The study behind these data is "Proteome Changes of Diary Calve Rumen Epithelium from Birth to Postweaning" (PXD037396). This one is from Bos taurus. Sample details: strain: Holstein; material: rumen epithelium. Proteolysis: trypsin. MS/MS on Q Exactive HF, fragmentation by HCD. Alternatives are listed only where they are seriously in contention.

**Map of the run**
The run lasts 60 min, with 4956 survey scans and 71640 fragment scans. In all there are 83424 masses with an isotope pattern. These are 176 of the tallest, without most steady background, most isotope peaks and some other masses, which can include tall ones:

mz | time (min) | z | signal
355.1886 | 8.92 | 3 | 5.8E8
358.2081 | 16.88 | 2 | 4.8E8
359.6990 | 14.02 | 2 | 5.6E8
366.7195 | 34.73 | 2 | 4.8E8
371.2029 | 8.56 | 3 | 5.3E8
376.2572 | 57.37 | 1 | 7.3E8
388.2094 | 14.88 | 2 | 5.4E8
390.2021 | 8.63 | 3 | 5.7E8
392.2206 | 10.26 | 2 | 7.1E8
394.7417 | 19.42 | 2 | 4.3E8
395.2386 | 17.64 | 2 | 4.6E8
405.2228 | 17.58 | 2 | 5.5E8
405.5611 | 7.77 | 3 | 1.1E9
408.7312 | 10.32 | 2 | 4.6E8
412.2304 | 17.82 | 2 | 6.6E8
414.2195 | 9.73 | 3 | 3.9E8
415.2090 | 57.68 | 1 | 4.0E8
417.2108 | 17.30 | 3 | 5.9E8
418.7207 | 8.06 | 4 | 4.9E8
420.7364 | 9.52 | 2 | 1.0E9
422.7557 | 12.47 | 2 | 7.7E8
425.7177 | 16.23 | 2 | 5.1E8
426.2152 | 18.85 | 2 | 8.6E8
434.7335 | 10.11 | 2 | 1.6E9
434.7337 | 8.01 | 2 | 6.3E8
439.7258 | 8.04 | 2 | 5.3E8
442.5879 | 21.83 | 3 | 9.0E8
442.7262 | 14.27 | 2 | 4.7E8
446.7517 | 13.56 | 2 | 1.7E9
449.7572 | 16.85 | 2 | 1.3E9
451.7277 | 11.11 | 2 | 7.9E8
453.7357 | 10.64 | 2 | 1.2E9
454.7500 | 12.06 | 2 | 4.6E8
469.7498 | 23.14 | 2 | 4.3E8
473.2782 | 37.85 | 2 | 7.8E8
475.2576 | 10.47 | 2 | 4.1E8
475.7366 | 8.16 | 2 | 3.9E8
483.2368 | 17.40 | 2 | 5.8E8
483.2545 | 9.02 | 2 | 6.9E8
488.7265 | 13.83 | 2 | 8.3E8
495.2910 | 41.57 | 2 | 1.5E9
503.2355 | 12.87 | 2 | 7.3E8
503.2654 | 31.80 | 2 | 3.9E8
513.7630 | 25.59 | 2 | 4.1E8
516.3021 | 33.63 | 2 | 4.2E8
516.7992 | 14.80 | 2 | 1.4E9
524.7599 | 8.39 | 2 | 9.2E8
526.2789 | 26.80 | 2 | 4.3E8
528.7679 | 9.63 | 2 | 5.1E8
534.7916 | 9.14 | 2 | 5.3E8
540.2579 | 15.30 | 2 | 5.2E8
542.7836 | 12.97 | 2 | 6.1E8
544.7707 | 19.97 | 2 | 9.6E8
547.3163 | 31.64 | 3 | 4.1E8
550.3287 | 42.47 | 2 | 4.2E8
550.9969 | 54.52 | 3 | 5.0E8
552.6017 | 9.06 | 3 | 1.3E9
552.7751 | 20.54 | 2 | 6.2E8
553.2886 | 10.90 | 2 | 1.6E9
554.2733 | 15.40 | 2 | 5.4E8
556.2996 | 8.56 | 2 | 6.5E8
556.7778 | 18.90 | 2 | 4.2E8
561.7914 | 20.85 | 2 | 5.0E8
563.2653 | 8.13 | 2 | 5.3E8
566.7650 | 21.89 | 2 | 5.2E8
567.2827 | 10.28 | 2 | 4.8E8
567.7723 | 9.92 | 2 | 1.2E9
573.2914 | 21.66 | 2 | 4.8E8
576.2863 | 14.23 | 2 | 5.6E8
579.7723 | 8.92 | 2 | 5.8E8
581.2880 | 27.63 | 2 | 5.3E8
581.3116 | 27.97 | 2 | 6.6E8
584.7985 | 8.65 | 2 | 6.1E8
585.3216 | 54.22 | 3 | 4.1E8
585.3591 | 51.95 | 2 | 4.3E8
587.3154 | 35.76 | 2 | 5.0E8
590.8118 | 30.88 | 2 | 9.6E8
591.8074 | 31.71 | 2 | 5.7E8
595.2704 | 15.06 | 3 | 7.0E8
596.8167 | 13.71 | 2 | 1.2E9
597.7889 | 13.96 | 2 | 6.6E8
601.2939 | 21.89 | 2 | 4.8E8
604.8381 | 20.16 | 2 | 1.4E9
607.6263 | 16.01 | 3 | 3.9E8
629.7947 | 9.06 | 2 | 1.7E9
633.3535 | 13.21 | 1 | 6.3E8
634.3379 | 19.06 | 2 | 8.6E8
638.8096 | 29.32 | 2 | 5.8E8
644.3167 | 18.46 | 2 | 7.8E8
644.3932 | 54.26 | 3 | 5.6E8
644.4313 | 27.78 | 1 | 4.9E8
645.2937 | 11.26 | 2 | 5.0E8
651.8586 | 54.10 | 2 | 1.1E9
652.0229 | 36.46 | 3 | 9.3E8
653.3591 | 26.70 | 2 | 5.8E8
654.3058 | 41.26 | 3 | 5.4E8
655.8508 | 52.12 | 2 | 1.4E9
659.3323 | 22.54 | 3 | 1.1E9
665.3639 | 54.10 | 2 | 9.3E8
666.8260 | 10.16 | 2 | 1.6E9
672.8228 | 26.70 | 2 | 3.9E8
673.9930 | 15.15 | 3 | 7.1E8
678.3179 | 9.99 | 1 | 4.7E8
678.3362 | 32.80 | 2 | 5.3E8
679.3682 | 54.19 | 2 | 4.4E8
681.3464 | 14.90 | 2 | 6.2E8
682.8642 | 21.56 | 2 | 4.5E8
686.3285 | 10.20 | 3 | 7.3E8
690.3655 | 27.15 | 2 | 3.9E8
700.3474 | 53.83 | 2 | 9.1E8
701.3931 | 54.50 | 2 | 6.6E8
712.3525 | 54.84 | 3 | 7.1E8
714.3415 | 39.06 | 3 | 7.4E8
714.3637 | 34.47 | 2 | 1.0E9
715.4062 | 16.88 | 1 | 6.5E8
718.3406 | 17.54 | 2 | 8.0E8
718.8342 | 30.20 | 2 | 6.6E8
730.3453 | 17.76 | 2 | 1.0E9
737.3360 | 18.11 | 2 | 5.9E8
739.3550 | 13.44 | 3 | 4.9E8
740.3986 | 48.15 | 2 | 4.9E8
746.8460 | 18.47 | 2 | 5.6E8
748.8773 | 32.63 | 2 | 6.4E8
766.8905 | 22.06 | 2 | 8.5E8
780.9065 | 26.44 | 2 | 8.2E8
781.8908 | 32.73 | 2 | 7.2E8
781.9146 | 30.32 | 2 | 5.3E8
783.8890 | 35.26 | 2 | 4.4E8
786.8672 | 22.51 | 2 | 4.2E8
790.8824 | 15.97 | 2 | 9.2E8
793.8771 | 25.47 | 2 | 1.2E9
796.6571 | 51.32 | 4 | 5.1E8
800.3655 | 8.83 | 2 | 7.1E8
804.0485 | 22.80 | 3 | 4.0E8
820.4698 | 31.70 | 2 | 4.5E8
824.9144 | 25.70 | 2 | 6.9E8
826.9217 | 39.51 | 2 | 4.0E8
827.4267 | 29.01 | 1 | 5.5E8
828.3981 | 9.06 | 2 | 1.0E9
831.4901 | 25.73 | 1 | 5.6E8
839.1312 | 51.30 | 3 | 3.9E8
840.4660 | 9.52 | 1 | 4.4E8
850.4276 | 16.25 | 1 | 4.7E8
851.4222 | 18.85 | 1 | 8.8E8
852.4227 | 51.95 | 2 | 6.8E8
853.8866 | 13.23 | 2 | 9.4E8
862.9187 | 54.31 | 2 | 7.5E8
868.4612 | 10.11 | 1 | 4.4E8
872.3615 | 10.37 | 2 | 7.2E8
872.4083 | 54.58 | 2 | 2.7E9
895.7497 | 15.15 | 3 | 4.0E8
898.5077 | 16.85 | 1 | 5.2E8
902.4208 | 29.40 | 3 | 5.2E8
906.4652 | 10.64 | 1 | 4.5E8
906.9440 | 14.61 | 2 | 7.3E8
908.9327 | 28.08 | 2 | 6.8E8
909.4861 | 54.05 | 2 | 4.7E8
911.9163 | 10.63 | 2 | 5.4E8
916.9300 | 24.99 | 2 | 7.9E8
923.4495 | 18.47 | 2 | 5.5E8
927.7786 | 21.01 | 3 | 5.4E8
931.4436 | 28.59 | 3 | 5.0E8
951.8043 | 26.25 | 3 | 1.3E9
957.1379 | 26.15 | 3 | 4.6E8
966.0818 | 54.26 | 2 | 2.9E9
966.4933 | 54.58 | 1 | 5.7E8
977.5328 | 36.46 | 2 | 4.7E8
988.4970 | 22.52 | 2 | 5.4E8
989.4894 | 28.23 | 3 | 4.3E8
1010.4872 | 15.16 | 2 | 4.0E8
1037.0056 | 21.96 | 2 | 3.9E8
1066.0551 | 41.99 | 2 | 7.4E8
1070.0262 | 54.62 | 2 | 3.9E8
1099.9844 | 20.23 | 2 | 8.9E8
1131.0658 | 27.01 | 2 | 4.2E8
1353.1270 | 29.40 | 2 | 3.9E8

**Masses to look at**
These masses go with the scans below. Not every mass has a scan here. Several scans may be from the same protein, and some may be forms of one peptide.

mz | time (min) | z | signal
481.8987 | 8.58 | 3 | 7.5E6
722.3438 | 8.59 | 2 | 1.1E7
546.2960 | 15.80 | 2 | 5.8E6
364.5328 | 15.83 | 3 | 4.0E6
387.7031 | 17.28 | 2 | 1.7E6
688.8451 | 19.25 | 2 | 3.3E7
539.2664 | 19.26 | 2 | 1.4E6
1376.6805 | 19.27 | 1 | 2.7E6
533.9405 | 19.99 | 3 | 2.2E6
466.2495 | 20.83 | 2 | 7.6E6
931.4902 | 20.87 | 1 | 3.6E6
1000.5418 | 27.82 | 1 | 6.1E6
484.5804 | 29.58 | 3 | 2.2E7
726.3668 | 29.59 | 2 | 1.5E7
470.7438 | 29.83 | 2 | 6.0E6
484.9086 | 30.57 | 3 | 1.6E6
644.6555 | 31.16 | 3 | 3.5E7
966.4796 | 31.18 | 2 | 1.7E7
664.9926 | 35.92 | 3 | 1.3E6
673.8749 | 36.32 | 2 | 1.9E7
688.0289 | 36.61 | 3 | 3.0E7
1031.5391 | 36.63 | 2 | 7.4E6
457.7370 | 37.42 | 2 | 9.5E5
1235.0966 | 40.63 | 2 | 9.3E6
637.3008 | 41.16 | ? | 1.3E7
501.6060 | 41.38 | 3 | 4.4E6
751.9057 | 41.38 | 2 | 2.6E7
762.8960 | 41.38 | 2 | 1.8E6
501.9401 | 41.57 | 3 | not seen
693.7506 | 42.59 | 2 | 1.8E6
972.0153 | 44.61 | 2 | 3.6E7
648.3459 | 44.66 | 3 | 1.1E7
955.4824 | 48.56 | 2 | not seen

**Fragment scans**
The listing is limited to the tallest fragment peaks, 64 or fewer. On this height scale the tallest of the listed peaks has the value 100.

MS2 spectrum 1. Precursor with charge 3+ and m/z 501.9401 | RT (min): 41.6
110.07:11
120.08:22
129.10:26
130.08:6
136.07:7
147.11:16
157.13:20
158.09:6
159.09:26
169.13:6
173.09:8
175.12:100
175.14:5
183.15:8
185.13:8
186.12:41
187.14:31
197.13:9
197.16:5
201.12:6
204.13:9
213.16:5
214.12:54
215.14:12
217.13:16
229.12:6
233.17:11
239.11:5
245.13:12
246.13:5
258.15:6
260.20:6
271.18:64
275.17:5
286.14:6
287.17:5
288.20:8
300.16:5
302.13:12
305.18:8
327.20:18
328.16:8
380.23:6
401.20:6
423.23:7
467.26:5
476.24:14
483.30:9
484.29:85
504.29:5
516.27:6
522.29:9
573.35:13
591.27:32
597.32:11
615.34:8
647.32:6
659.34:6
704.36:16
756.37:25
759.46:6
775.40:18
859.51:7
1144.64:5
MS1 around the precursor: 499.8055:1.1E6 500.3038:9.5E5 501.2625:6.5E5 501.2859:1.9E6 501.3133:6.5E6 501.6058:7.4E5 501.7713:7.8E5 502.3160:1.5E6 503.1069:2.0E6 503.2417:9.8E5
Labelled peaks:
- y1-H2O, 129.10
- y1-NH3, 130.08
- y1, 147.11
- y2-H2O, 186.12
- a2, 187.14
- b2-H2O, 197.13
- y2, 204.13
- b2, 215.14
- int. IDG, 286.14
- y3-H2O, 287.17
- int. AEV, 300.16
- int. TAE, 302.13
- y3, 305.18
- int. TAEV, 401.20
- y5, 476.24
- b5, 516.27
- y6, 591.27
- b6-H2O, 597.32
- b6, 615.34
- y7, 704.36
- y8, 775.40
Interpretation: TITAEVLAIDGNTGK via the M+1 peak
Reliability: confident

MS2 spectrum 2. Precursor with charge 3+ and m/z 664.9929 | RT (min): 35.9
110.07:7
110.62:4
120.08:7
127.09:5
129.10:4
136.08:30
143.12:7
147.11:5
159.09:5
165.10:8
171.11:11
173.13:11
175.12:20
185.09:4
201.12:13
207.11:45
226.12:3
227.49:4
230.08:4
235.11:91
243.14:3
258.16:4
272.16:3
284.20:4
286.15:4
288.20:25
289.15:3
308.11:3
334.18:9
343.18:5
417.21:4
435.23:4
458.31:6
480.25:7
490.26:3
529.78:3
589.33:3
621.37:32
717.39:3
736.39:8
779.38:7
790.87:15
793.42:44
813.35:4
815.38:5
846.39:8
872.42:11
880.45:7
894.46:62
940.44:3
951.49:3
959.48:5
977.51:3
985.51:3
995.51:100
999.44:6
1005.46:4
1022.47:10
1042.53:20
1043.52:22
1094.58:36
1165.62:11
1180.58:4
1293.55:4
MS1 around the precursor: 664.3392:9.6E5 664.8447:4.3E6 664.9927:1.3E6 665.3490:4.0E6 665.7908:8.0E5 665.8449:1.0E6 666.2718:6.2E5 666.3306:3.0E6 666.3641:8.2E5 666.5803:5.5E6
Labelled peaks:
- imm(H), 110.07
- imm(Y), 136.08
- a2, 143.12
- b2, 171.11
- y1, 175.12
- b3, 284.20
- y2, 288.20
- y4, 490.26
- y5, 589.33
- y6, 717.39
- y13++, 790.87
- y14-H2O++, 846.39
- y7, 880.45
- y16++, 940.44
- y8, 1043.52
- y9, 1180.58
Interpretation: LGIEPSTDHYYQVSDIR
Reliability: confident
Likely co-fragmented peptide: YAVTTGDYGIIR (2+, m/z 664.84): b2 235.11, b3 334.18, b4 435.23, y4 458.31, y5 621.37, y7 793.42, y8 894.46, y9 995.51, y10 1094.58, y11 1165.62

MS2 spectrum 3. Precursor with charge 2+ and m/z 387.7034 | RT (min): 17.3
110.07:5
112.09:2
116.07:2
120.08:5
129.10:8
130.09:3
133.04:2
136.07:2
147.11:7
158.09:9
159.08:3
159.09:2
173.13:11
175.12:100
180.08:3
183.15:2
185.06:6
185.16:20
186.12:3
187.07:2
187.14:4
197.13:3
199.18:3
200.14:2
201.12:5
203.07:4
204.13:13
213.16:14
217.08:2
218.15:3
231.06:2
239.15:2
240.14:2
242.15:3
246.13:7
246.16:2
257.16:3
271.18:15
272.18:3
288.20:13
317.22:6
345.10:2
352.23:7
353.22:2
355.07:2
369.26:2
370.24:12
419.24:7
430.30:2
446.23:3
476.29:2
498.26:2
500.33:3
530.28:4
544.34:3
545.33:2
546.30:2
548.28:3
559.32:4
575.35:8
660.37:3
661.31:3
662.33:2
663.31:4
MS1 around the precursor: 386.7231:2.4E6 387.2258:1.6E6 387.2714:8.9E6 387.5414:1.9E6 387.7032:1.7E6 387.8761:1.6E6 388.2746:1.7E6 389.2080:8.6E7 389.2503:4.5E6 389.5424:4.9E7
Labelled peaks:
- y1-H2O, 129.10
- y1-NH3, 130.09
- y1, 147.11
- y2-H2O, 186.12
- a2, 203.07
- y2, 204.13
- b2, 231.06
- y3, 317.22
- b3, 345.10
- y4, 430.30
- y5, 544.34
Interpretation: DN(+0.98)NLLGK
Reliability: leaning
Lower-ranked matches: DNN(+0.98)LLGK - doubtful

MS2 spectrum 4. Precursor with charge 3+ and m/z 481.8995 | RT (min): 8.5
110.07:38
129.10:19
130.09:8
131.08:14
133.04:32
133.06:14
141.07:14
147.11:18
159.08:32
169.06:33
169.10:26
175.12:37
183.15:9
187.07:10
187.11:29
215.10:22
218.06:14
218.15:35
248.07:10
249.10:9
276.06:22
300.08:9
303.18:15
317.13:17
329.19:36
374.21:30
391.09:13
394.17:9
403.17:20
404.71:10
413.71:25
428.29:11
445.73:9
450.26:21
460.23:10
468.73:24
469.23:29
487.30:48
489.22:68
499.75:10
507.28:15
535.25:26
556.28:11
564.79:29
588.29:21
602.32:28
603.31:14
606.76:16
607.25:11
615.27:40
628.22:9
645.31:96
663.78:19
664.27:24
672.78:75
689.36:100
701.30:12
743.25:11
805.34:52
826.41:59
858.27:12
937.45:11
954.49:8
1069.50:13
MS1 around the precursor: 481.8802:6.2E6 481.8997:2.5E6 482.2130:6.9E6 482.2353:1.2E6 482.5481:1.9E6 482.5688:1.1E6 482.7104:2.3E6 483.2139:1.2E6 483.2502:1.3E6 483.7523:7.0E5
Labelled peaks:
- y1-H2O, 129.10
- y1-NH3, 130.09
- y1, 147.11
- a2, 159.08
- b2-H2O, 169.06
- b2, 187.07
- y2, 218.15
- y4, 428.29
- y8++, 450.26
- y9++, 507.28
- y10-NH3++, 556.28
- y10++, 564.79
Interpretation: EGEDNSNRNPIAK
Reliability: fairly confident
Likely co-fragmented peptide: SAC(+57.02)GVC(+57.02)PGR (2+, m/z 482.21): y1 175.12, y3 329.19, y4 489.22, y5 588.29, y6 645.31, y7 805.34

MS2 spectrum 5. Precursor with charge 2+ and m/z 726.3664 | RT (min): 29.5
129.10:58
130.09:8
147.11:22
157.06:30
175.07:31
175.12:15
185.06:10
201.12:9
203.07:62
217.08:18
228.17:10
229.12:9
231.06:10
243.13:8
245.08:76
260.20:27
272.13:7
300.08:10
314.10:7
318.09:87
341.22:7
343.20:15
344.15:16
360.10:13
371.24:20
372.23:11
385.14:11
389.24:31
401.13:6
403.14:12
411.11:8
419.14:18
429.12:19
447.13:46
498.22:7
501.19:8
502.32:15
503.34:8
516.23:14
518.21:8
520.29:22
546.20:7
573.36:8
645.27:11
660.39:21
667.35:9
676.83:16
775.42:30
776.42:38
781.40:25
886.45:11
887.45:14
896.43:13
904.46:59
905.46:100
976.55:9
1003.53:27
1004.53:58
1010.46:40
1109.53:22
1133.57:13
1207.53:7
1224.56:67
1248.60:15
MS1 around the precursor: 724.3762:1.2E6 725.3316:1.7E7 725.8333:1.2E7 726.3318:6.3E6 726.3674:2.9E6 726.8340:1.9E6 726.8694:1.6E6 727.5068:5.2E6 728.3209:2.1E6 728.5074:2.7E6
Labelled peaks:
- y1, 175.12
- b2, 228.17
- b3, 343.20
- y4, 520.29
- y5, 667.35
- y11++, 676.83
- y6, 781.40
- y7, 896.43
- y8, 1010.46
- y9, 1109.53
- y10-NH3, 1207.53
- y10, 1224.56
Interpretation: VKDVNDNFPTFR
Reliability: confident
Likely co-fragmented peptide: SDDEVEDSAIELK (2+, m/z 725.33): y1 147.11, b2 203.07, y2 260.20, b3 318.09, y3 389.24, b4 447.13, y4 502.32, b5 546.20, y5 573.36, y6 660.39, y7 775.42, y8 904.46, y9 1003.53

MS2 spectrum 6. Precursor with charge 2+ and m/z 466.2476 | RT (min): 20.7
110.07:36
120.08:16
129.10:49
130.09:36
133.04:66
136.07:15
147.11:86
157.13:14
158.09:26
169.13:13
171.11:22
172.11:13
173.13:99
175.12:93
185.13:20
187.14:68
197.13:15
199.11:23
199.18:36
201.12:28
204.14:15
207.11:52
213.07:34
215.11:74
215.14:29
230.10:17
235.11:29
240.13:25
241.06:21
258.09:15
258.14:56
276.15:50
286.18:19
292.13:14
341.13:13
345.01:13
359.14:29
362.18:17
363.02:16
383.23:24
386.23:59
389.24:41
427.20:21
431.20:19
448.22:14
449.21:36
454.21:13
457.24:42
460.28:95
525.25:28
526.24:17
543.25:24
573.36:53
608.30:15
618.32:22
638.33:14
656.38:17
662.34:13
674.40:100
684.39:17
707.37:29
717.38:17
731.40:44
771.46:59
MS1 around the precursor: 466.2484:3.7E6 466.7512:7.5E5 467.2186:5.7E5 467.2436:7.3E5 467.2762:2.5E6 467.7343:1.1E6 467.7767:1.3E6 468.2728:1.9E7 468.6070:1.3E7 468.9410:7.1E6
Labelled peaks:
- y1-H2O, 129.10
- y1-NH3, 130.09
- a1, 133.04
- y1, 147.11
- int. IA-CO, 157.13
- int. PT-CO, 171.11
- int. IA, 185.13
- int. TI-CO, 187.14
- int. TI-H2O, 197.13
- int. PT, 199.11
- int. TI, 215.14
- a2, 230.10
- b2, 258.09
- y2-H2O, 258.14
- y2, 276.15
- int. TIA, 286.18
- b3-H2O, 341.13
- b3, 359.14
- int. PTIA, 383.23
- y7++, 386.23
- y3, 389.24
- b4-H2O, 454.21
- p-H2O++, 457.24
- y4, 460.28
- b5-H2O, 525.25
- b5, 543.25
- y5, 573.36
- b6-H2O, 638.33
- y6, 674.40
- y7, 771.46
Interpretation: C(+57.02)PTIALEK
Reliability: confident

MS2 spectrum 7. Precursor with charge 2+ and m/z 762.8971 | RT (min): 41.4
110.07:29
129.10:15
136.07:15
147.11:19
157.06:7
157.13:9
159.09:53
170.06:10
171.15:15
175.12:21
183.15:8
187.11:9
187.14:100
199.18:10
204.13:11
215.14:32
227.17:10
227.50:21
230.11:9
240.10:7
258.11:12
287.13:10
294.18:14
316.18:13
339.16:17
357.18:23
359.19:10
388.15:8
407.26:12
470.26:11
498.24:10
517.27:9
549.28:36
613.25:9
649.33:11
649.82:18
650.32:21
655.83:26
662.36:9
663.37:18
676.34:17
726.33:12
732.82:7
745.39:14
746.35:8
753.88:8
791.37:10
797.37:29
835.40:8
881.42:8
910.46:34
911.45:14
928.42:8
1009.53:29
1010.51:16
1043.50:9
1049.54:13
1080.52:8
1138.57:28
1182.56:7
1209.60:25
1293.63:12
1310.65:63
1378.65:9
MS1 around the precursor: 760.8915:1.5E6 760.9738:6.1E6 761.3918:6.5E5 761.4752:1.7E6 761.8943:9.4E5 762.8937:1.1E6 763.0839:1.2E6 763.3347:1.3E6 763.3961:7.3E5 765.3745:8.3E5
Labelled peaks:
- y1-H2O, 129.10
- y1, 147.11
- y2-NH3, 187.11
- a2, 187.14
- y2, 204.13
- b2, 215.14
- b3, 316.18
- y6, 613.25
- y13++, 655.83
- y7, 726.33
- p-H2O++, 753.88
- y8, 797.37
- y9, 910.46
- y10, 1009.53
- b10, 1049.54
- y11, 1138.57
- y12, 1209.60
- y13-NH3, 1293.63
- y13, 1310.65
Interpretation: TITAEVLAIDGNTGK + a sodium ion in place of a proton (+21.982 Da) (site open)
Reliability: fairly confident

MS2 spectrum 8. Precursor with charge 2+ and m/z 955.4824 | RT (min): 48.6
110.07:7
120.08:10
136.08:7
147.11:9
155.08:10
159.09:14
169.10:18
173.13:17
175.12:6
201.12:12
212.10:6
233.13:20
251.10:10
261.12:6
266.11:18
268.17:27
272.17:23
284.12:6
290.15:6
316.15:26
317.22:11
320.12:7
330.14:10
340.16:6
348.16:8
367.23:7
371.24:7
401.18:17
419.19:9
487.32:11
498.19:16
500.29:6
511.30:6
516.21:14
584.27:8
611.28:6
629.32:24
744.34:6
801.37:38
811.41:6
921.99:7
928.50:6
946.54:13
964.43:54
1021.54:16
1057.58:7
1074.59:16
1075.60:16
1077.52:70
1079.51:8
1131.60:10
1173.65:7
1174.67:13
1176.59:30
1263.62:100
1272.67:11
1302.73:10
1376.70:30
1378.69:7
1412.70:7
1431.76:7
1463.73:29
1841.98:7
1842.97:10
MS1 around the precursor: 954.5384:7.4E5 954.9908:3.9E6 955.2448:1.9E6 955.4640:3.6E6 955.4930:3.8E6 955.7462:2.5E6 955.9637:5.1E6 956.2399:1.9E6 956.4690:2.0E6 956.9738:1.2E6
Labelled peaks:
- imm(Y), 136.08
- y1, 147.11
- a2, 173.13
- b2, 201.12
- b3, 316.15
- y3, 317.22
- y5, 487.32
- y9, 946.54
- b8, 964.43
- y10-H2O, 1057.58
- y10, 1075.60
- y11, 1174.67
- y12, 1302.73
- y13, 1431.76
Interpretation: SLDYEQVQ(+0.98)SMQLGIAVK
Reliability: leaning
Lower-ranked matches: SLDYEQ(+0.98)VQSMQLGIAVK - doubtful

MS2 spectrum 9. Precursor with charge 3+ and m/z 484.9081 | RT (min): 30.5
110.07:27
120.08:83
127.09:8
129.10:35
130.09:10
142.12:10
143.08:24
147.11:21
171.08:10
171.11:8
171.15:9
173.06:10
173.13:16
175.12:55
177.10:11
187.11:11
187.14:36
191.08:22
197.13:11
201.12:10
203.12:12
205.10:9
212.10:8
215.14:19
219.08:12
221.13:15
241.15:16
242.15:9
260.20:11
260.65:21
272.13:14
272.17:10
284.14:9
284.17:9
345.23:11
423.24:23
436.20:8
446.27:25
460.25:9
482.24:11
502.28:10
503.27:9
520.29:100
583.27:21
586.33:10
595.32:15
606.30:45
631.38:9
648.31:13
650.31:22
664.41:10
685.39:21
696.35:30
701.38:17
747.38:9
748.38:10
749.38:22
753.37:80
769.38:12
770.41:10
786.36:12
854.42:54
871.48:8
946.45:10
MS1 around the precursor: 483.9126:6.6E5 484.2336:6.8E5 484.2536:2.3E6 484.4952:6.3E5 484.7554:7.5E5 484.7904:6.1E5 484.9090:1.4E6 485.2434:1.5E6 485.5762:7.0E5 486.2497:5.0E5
Labelled peaks:
- imm(F), 120.08
- y1, 175.12
- y4++, 260.65
- y3, 423.24
- y4-H2O, 502.28
- y4-NH3, 503.27
- y4, 520.29
- b7, 786.36
Interpretation: VKDVN(+0.98)DNFPTFR
Reliability: doubtful
Lower-ranked matches: VKDVNDN(+0.98)FPTFR - doubtful

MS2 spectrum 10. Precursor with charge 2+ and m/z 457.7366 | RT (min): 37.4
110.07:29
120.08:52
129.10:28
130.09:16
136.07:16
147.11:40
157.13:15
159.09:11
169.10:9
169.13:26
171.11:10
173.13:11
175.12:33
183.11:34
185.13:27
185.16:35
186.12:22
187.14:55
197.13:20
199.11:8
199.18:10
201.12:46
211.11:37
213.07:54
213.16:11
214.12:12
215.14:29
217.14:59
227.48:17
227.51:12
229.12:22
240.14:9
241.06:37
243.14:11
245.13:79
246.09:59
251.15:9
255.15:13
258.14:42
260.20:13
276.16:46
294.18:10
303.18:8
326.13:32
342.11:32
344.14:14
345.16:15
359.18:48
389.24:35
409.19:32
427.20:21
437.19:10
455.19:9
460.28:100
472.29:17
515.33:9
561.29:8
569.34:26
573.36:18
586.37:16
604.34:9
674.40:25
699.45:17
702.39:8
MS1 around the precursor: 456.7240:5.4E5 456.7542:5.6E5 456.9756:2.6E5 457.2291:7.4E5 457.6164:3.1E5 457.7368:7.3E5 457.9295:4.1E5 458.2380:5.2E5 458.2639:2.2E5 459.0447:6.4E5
Compared with scan 6, this peptide measures about 17.02 Da lighter. Shared peaks include scan 6's y1, y2, y3, y4, y5 and y6. Moved by the same mass: that scan's b2 to 241.06, b3 to 342.11.
Labelled peaks:
- y1-H2O, 129.10
- y1-NH3, 130.09
- y1, 147.11
- a2, 213.07
- b2, 241.06
- y2-H2O, 258.14
- y2, 276.16
- b3, 342.11
- y3, 389.24
- a4, 427.20
- b4-H2O, 437.19
- b4, 455.19
- y4, 460.28
- y5, 573.36
- y6, 674.40
Interpretation: C(+39.99)PTIALEK
Reliability: leaning

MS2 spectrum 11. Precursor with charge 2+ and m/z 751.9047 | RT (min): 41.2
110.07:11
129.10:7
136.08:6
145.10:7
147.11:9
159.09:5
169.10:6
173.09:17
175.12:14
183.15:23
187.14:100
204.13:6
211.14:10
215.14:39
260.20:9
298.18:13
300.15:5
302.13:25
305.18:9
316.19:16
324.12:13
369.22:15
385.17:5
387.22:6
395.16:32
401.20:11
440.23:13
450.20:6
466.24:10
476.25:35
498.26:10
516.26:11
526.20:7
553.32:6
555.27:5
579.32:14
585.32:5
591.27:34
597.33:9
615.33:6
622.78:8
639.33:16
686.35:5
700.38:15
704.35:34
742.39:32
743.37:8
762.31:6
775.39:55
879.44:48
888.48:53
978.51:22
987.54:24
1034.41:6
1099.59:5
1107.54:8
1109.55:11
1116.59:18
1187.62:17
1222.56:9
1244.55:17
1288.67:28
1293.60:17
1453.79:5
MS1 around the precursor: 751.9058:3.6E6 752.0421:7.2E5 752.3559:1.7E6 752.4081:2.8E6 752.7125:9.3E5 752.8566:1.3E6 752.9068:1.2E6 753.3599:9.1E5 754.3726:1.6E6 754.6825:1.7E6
Relative to scan 7, the neutral mass is about 21.98 Da lighter. Recurring here: scan 7's b2, b3, y1 and y2. Shifted by that mass: that scan's y6 to 591.27, y7 to 704.35, y8 to 775.39, y9 to 888.48, y10 to 987.54.
Labelled peaks:
- y1-H2O, 129.10
- int. TA-CO, 145.10
- y1, 147.11
- int. TA, 173.09
- a2, 187.14
- y2, 204.13
- b2, 215.14
- b3-H2O, 298.18
- int. TAE, 302.13
- y3, 305.18
- b3, 316.19
- b4-H2O, 369.22
- b4, 387.22
- int. TAEV, 401.20
- y5, 476.25
- b5-H2O, 498.26
- b5, 516.26
- y6, 591.27
- b6-H2O, 597.33
- b6, 615.33
- y7-H2O, 686.35
- y7, 704.35
- y8, 775.39
- y9, 888.48
- y10, 987.54
- y11, 1116.59
- y12, 1187.62
- y13, 1288.67
Interpretation: TITAEVLAIDGNTGK
Reliability: confident

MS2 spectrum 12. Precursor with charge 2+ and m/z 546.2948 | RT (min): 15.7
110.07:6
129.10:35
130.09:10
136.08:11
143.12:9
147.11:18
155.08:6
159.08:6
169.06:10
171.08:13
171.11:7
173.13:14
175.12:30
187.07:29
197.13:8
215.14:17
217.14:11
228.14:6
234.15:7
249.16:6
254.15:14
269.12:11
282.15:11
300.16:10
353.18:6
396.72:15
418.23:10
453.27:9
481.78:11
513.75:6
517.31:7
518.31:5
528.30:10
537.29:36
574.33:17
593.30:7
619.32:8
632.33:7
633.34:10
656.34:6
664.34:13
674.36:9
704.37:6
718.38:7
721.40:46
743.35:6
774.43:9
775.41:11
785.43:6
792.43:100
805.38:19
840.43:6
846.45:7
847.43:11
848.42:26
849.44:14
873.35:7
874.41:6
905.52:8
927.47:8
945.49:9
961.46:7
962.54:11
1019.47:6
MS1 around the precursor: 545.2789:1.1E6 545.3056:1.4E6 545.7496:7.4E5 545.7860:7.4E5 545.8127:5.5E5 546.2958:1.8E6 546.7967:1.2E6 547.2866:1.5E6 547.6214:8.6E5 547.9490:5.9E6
Labelled peaks:
- y1-H2O, 129.10
- y1-NH3, 130.09
- int. GI-CO, 143.12
- y1, 147.11
- a2, 159.08
- b2-H2O, 169.06
- int. GI, 171.11
- b2, 187.07
- y2, 234.15
- b3-H2O, 282.15
- b3, 300.16
- b4-H2O, 353.18
- y7++, 396.72
- y4, 418.23
- y8++, 453.27
- y9++, 481.78
- p-H2O++, 537.29
- y5, 574.33
- b6-H2O, 656.34
- b6, 674.36
- y6-NH3, 704.37
- y6, 721.40
- y7-H2O, 774.43
- y7-NH3, 775.41
- y7, 792.43
- b8-H2O, 840.43
- y8, 905.52
- b9-H2O, 927.47
- b9, 945.49
- y9, 962.54
Interpretation: EGIAFRPSSK
Reliability: confident

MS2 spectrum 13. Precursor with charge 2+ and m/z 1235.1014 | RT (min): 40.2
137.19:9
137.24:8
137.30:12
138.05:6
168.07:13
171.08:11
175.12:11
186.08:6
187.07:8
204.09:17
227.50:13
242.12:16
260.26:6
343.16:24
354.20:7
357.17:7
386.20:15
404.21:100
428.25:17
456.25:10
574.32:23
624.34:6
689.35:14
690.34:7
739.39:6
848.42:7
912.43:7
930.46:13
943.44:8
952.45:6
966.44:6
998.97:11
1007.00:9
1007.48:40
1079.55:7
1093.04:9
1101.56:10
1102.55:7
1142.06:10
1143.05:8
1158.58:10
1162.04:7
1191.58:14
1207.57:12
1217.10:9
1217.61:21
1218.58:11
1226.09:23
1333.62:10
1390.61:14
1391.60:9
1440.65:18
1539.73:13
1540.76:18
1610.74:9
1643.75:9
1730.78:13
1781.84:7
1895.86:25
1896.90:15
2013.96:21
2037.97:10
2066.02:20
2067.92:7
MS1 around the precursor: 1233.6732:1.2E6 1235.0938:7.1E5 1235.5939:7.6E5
Labelled peaks: none made
Interpretation: unknown

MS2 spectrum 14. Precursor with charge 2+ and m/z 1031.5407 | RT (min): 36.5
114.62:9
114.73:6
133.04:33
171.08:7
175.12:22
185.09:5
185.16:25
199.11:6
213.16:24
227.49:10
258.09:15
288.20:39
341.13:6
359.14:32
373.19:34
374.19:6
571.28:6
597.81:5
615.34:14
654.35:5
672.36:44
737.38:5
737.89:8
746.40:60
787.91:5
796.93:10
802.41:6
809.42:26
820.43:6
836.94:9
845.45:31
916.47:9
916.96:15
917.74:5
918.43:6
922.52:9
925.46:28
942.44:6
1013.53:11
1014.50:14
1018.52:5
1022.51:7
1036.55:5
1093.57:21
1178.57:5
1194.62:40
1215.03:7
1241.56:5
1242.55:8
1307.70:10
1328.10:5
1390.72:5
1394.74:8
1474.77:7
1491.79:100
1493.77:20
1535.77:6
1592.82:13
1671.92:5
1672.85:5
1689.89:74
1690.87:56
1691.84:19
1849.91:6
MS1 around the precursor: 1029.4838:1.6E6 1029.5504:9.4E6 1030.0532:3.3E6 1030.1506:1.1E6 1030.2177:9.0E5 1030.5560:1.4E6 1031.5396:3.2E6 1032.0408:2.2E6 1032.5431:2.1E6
Labelled peaks:
- imm(C(cam)), 133.04
- y1, 175.12
- int. PS, 185.09
- a2, 185.16
- int. PT, 199.11
- b2, 213.16
- int. C(+57.02)P, 258.09
- y2, 288.20
- int. C(+57.02)PT-H2O, 341.13
- int. C(+57.02)PT, 359.14
- b3, 373.19
- b5, 571.28
- y11++, 597.81
- y5, 615.34
- y12++, 654.35
- y6, 672.36
- y14-H2O++, 737.38
- y14-NH3++, 737.89
- y14++, 746.40
- y15-H2O++, 787.91
- y15++, 796.93
- y7, 809.42
- y16-NH3++, 836.94
- y16++, 845.45
- y17-H2O++, 916.47
- y17-NH3++, 916.96
- y8, 922.52
- y17++, 925.46
- y9, 1036.55
- y10, 1093.57
- y11, 1194.62
- y12, 1307.70
- b13, 1390.72
- y13, 1394.74
- y14-NH3, 1474.77
- y14, 1491.79
- y15, 1592.82
- y16-NH3, 1672.85
- y16, 1689.89
- y17, 1849.91
Interpretation: VIC(+57.02)PTPSITGNLHGPTELR
Reliability: confident

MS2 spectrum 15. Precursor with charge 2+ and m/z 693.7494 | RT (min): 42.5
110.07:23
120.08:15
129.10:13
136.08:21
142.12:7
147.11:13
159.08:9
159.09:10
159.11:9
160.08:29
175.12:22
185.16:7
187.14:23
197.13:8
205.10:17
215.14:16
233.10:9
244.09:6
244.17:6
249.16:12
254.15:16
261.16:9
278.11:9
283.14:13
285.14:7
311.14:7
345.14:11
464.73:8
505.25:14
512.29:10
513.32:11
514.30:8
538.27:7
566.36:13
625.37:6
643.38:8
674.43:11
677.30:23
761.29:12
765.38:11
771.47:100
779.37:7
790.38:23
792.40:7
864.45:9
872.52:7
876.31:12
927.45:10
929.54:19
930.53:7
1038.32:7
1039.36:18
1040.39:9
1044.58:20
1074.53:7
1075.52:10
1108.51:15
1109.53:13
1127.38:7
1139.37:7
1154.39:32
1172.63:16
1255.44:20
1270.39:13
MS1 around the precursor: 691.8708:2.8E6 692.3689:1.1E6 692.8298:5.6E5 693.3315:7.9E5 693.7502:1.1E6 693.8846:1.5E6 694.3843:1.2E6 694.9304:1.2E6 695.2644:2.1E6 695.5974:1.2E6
Labelled peaks:
- imm(F), 120.08
- imm(Y), 136.08
- a2, 205.10
- b2, 233.10
- y6, 761.29
- y7, 876.31
- y8, 1039.36
- y9, 1154.39
- y10, 1255.44
Interpretation: MTDYDC(+57.02)EFANV, carrying a sodium ion in place of a proton (+21.982 Da) at an undetermined site
Reliability: tentative

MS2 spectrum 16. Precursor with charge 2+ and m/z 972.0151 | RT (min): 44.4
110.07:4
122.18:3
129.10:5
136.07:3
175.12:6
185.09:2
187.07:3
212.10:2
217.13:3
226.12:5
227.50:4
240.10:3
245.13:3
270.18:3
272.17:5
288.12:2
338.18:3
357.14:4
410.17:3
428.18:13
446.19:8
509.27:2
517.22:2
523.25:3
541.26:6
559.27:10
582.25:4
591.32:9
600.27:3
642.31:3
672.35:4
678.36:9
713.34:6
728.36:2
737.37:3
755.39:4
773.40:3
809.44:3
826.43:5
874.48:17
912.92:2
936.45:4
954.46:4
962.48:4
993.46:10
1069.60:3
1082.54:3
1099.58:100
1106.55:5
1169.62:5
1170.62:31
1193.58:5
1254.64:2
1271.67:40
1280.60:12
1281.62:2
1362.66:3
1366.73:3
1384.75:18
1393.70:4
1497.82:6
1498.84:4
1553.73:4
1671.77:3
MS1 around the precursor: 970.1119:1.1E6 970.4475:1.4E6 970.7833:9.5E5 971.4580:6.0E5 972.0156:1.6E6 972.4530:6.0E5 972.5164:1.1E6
Labelled peaks:
- imm(Y), 136.07
- y1, 175.12
- int. SP, 185.09
- b2, 187.07
- b3, 288.12
- y2, 338.18
- b4-H2O, 357.14
- b5-H2O, 428.18
- b5, 446.19
- int. PQPVS, 509.27
- b6-H2O, 541.26
- b6, 559.27
- y5, 591.32
- b7, 672.35
- y6, 678.36
- b8-H2O, 755.39
- b8, 773.40
- b9-H2O, 826.43
- y8, 874.48
- y10, 1099.58
- y11, 1170.62
- y12-NH3, 1254.64
- y12, 1271.67
- y13, 1384.75
Interpretation: DATSALLTAPQPVSPGVYR
Reliability: confident

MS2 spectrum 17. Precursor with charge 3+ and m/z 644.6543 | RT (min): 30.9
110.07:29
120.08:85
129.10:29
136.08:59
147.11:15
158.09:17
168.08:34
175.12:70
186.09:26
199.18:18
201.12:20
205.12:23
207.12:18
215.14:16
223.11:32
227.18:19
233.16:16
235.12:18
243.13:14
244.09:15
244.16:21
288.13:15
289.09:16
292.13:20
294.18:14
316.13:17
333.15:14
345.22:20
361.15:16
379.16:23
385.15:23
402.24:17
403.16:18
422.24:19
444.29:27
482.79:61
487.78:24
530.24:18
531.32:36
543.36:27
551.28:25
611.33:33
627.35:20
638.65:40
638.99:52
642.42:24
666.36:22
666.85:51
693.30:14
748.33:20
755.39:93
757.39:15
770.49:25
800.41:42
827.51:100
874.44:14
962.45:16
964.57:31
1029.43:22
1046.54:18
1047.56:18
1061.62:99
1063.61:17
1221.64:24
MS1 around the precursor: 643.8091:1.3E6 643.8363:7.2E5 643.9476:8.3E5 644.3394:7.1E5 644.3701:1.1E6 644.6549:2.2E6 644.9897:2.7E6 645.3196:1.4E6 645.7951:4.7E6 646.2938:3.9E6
Labelled peaks:
- imm(H), 110.07
- imm(F), 120.08
- imm(Y), 136.08
- a2, 158.09
- b2-H2O, 168.08
- y1, 175.12
- b2, 186.09
- int. PH, 235.12
- int. QC(+57.02), 289.09
- int. YQ, 292.13
- b3-NH3, 316.13
- b3, 333.15
- y3, 345.22
- int. SYQ-H2O, 361.15
- int. SYQ, 379.16
- b4-NH3, 403.16
- y4, 444.29
- y9++, 482.79
- y10++, 531.32
- y5, 543.36
- y11++, 611.33
- p-H2O+++, 638.65
- p-NH3+++, 638.99
- y6, 642.42
- y12-NH3++, 666.85
- b6-H2O, 693.30
- y7, 770.49
- y14++, 800.41
- y8, 827.51
- y9, 964.57
- y10, 1061.62
- y11, 1221.64
Interpretation: QGFSYQC(+57.02)PHGQVVVAVR
Reliability: confident

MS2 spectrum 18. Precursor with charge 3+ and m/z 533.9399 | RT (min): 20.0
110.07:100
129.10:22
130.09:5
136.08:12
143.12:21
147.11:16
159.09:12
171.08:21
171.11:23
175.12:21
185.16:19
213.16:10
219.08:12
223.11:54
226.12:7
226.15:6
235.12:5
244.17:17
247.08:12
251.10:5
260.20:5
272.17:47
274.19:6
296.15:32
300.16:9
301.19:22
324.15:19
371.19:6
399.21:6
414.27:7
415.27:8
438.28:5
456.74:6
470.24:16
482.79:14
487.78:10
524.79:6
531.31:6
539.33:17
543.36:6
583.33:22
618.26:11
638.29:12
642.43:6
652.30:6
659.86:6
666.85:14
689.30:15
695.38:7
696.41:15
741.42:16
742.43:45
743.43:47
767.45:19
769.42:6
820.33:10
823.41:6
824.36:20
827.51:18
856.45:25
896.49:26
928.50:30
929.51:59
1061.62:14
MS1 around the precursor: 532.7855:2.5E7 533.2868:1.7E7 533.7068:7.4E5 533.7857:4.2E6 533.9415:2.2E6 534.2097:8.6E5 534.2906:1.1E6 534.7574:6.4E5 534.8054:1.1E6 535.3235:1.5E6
Relative to scan 17, this peptide measures about 332.14 Da lighter. The peaks in common include that scan's y1, y5, y6, y8, y9++, y10 and y10++.
Labelled peaks:
- imm(H), 110.07
- imm(Y), 136.08
- y1, 175.12
- a2, 223.11
- b2, 251.10
- y2, 274.19
- y9++, 482.79
- y10++, 531.31
- y5, 543.36
- y6, 642.43
- y12-NH3++, 666.85
- y8, 827.51
- y10, 1061.62
Interpretation: SYQC(+57.02)PHGQVVVAVR
Reliability: fairly confident

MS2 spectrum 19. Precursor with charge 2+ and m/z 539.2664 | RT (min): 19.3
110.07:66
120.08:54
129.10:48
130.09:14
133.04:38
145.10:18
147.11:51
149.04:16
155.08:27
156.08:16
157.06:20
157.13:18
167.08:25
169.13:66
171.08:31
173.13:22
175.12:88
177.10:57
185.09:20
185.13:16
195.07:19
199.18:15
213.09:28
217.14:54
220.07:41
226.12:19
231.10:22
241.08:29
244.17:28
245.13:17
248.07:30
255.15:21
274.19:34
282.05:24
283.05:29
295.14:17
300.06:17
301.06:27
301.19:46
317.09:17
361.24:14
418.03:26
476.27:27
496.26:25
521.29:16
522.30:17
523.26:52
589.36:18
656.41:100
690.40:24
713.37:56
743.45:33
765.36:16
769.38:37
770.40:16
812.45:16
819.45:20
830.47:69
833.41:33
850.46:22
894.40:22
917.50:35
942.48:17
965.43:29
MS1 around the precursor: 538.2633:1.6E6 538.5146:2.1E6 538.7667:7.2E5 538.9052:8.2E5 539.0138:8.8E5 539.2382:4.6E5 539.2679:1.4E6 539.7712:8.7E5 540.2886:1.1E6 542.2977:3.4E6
Labelled peaks:
- a1, 133.04
- y1, 175.12
- a2, 220.07
- b2, 248.07
- y2, 274.19
- b3-H2O, 317.09
- y6, 656.41
- y7, 743.45
- y8-H2O, 812.45
- y8, 830.47
- y9, 917.50
Interpretation: C(+57.02)SSSPSVVVR
Reliability: fairly confident

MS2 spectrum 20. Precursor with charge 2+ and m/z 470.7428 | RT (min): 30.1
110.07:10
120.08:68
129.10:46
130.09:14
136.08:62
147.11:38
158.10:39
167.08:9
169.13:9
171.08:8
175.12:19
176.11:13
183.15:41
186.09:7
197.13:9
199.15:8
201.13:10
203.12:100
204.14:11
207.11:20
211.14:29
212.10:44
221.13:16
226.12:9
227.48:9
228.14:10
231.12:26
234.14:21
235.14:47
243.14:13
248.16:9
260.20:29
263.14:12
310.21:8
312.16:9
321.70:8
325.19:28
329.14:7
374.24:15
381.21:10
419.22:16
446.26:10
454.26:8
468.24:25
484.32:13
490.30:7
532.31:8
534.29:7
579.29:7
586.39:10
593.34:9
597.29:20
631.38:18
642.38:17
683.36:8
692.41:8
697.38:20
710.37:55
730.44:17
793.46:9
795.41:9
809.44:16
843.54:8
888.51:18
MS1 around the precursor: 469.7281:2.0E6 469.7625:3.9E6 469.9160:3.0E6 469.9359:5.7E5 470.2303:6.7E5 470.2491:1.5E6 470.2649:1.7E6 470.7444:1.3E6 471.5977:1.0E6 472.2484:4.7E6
Labelled peaks:
- imm(F), 120.08
- y1-H2O, 129.10
- y1-NH3, 130.09
- y1, 147.11
- a2, 203.12
- b2, 231.12
- y2, 234.14
- y3, 381.21
- y4, 468.24
- y5, 597.29
- y6, 710.37
- y7, 809.44
Interpretation: MVLESFSK
Reliability: confident

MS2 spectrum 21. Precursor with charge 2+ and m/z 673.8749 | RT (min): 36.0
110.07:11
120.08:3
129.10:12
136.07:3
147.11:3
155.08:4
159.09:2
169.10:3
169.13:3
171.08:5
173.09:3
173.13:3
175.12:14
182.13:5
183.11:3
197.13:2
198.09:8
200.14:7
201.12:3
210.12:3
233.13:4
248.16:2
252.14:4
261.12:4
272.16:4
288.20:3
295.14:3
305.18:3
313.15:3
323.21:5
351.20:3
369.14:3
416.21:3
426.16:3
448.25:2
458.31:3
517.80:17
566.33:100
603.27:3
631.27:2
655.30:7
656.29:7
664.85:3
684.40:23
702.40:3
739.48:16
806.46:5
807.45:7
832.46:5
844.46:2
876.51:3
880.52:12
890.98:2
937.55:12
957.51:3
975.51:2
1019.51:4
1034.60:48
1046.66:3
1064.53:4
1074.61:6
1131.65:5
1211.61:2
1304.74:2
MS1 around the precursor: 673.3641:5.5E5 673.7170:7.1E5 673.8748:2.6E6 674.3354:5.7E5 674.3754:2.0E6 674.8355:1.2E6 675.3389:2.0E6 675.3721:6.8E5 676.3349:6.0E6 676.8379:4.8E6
Labelled peaks:
- int. PG, 155.08
- int. AP, 169.10
- y1, 175.12
- b3-H2O, 198.09
- int. PPG, 252.14
- y2, 288.20
- b4-H2O, 295.14
- b4, 313.15
- int. PGPV, 351.20
- int. PPGPV, 448.25
- y4, 458.31
- y10++, 517.80
- y11++, 566.33
- y6, 684.40
- y8, 880.52
- y9, 937.55
- y10, 1034.60
- y11, 1131.65
Interpretation: GSAPPGPVPEGLIR
Reliability: confident

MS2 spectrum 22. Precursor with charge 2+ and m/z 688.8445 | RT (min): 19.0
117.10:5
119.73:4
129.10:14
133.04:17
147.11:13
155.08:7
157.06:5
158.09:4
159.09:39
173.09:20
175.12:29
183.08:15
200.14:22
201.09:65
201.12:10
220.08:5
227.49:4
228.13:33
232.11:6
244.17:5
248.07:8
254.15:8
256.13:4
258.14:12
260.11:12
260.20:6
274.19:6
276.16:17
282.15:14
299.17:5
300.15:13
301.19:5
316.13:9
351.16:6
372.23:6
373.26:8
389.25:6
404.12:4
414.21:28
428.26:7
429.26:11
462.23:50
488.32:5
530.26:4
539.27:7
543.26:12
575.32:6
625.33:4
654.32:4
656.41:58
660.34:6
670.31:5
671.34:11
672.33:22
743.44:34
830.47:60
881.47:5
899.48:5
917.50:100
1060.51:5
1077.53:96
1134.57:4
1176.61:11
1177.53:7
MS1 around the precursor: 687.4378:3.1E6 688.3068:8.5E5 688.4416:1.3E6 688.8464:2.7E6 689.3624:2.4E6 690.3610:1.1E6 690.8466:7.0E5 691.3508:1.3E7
Against scan 19, the neutral mass is about 299.16 Da heavier. Recurring here: scan 19's y1, y2, y6, y7, y8 and y9.
Labelled peaks:
- imm(C(cam)), 133.04
- y1-NH3, 158.09
- a2, 173.09
- y1, 175.12
- b2-H2O, 183.08
- b2, 201.09
- int. C(+57.02)S-CO, 220.08
- int. VC(+57.02)-CO, 232.11
- int. C(+57.02)S, 248.07
- int. VC(+57.02), 260.11
- y2, 274.19
- b3-H2O, 282.15
- b3, 300.15
- y7++, 372.23
- y3, 373.26
- y10-H2O++, 530.26
- y10++, 539.27
- y6, 656.41
- y7, 743.44
- y8, 830.47
- y9, 917.50
- y10-NH3, 1060.51
- y10, 1077.53
- y11, 1176.61
Interpretation: EAVC(+57.02)SSSPSVVVR
Reliability: confident

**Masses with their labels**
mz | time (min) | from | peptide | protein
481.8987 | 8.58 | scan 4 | EGEDNSNRNPIAK | DSG3
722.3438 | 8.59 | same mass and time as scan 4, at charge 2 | EGEDNSNRNPIAK | DSG3
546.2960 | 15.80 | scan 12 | EGIAFRPSSK | DSG3
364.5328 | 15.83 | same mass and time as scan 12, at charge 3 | EGIAFRPSSK | DSG3
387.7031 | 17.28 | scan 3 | DN(+0.98)NLLGK (uncertain) | HSPA8 (or a close relative), if the peptide is right
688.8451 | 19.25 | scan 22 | EAVC(+57.02)SSSPSVVVR | DSG3
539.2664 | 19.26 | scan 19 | C(+57.02)SSSPSVVVR | DSG3
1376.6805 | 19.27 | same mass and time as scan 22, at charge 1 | EAVC(+57.02)SSSPSVVVR | DSG3
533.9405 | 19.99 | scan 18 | SYQC(+57.02)PHGQVVVAVR | DPT
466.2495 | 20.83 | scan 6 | C(+57.02)PTIALEK | DSG3
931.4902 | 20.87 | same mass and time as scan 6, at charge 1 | C(+57.02)PTIALEK | DSG3
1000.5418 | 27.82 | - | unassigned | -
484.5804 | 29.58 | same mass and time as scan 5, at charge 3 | VKDVNDNFPTFR | DSG3
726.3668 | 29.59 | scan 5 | VKDVNDNFPTFR | DSG3
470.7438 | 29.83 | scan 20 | MVLESFSK | Glutathione-dependent dehydroascorbate reductase (E1BJ08)
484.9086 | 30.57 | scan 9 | VKDVN(+0.98)DNFPTFR (only a guess) | DSG3, if the peptide is right
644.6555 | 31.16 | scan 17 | QGFSYQC(+57.02)PHGQVVVAVR | DPT
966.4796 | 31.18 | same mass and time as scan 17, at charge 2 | QGFSYQC(+57.02)PHGQVVVAVR | DPT
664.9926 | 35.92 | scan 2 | LGIEPSTDHYYQVSDIR | RNASET2
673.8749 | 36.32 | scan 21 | GSAPPGPVPEGLIR | Glutathione-dependent dehydroascorbate reductase (E1BJ08)
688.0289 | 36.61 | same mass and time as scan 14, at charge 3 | VIC(+57.02)PTPSITGNLHGPTELR | DSG3
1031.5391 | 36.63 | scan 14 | VIC(+57.02)PTPSITGNLHGPTELR | DSG3
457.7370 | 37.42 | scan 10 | C(+39.99)PTIALEK (uncertain) | DSG3, if the peptide is right
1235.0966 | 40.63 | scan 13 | unassigned | -
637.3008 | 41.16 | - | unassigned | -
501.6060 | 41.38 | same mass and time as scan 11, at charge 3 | TITAEVLAIDGNTGK | DSG3
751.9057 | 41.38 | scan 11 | TITAEVLAIDGNTGK | DSG3
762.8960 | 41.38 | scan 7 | TITAEVLAIDGNTGK with a sodium ion in place of a proton (+21.982 Da); the site is not settled | DSG3
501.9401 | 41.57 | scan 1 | TITAEVLAIDGNTGK via the M+1 peak | DSG3
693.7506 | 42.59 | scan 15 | MTDYDC(+57.02)EFANV with a sodium ion in place of a proton (+21.982 Da) (unlocalised) (only a guess) | DPT, if the peptide is right
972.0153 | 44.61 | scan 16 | DATSALLTAPQPVSPGVYR | DSG3
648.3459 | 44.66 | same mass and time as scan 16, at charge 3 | DATSALLTAPQPVSPGVYR | DSG3
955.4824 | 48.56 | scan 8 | SLDYEQVQ(+0.98)SMQLGIAVK (site uncertain) | DSG3

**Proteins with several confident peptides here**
- Scans 1, 4, 5, 6, 7, 8, 11, 12, 14, 16, 19 and 22: 10 peptides of Desmoglein 3 (DSG3, E1BM91). These scans cover residues 59-71, 256-267, 333-349, 378-387, 460-474, 491-511, 545-563 and 954-972 of its 988 residues. Scans 9 and 10 may belong here too.
- Scans 17 and 18: 2 peptides of Dermatopontin (DPT, P19427). These scans cover residues 44-60 of its 201 residues. Scan 15 may belong here too.
- Scans 20 and 21: 2 peptides of Glutathione-dependent dehydroascorbate reductase (LOC785216, E1BJ08). These scans cover residues 115-128 and 446-453 of its 572 residues.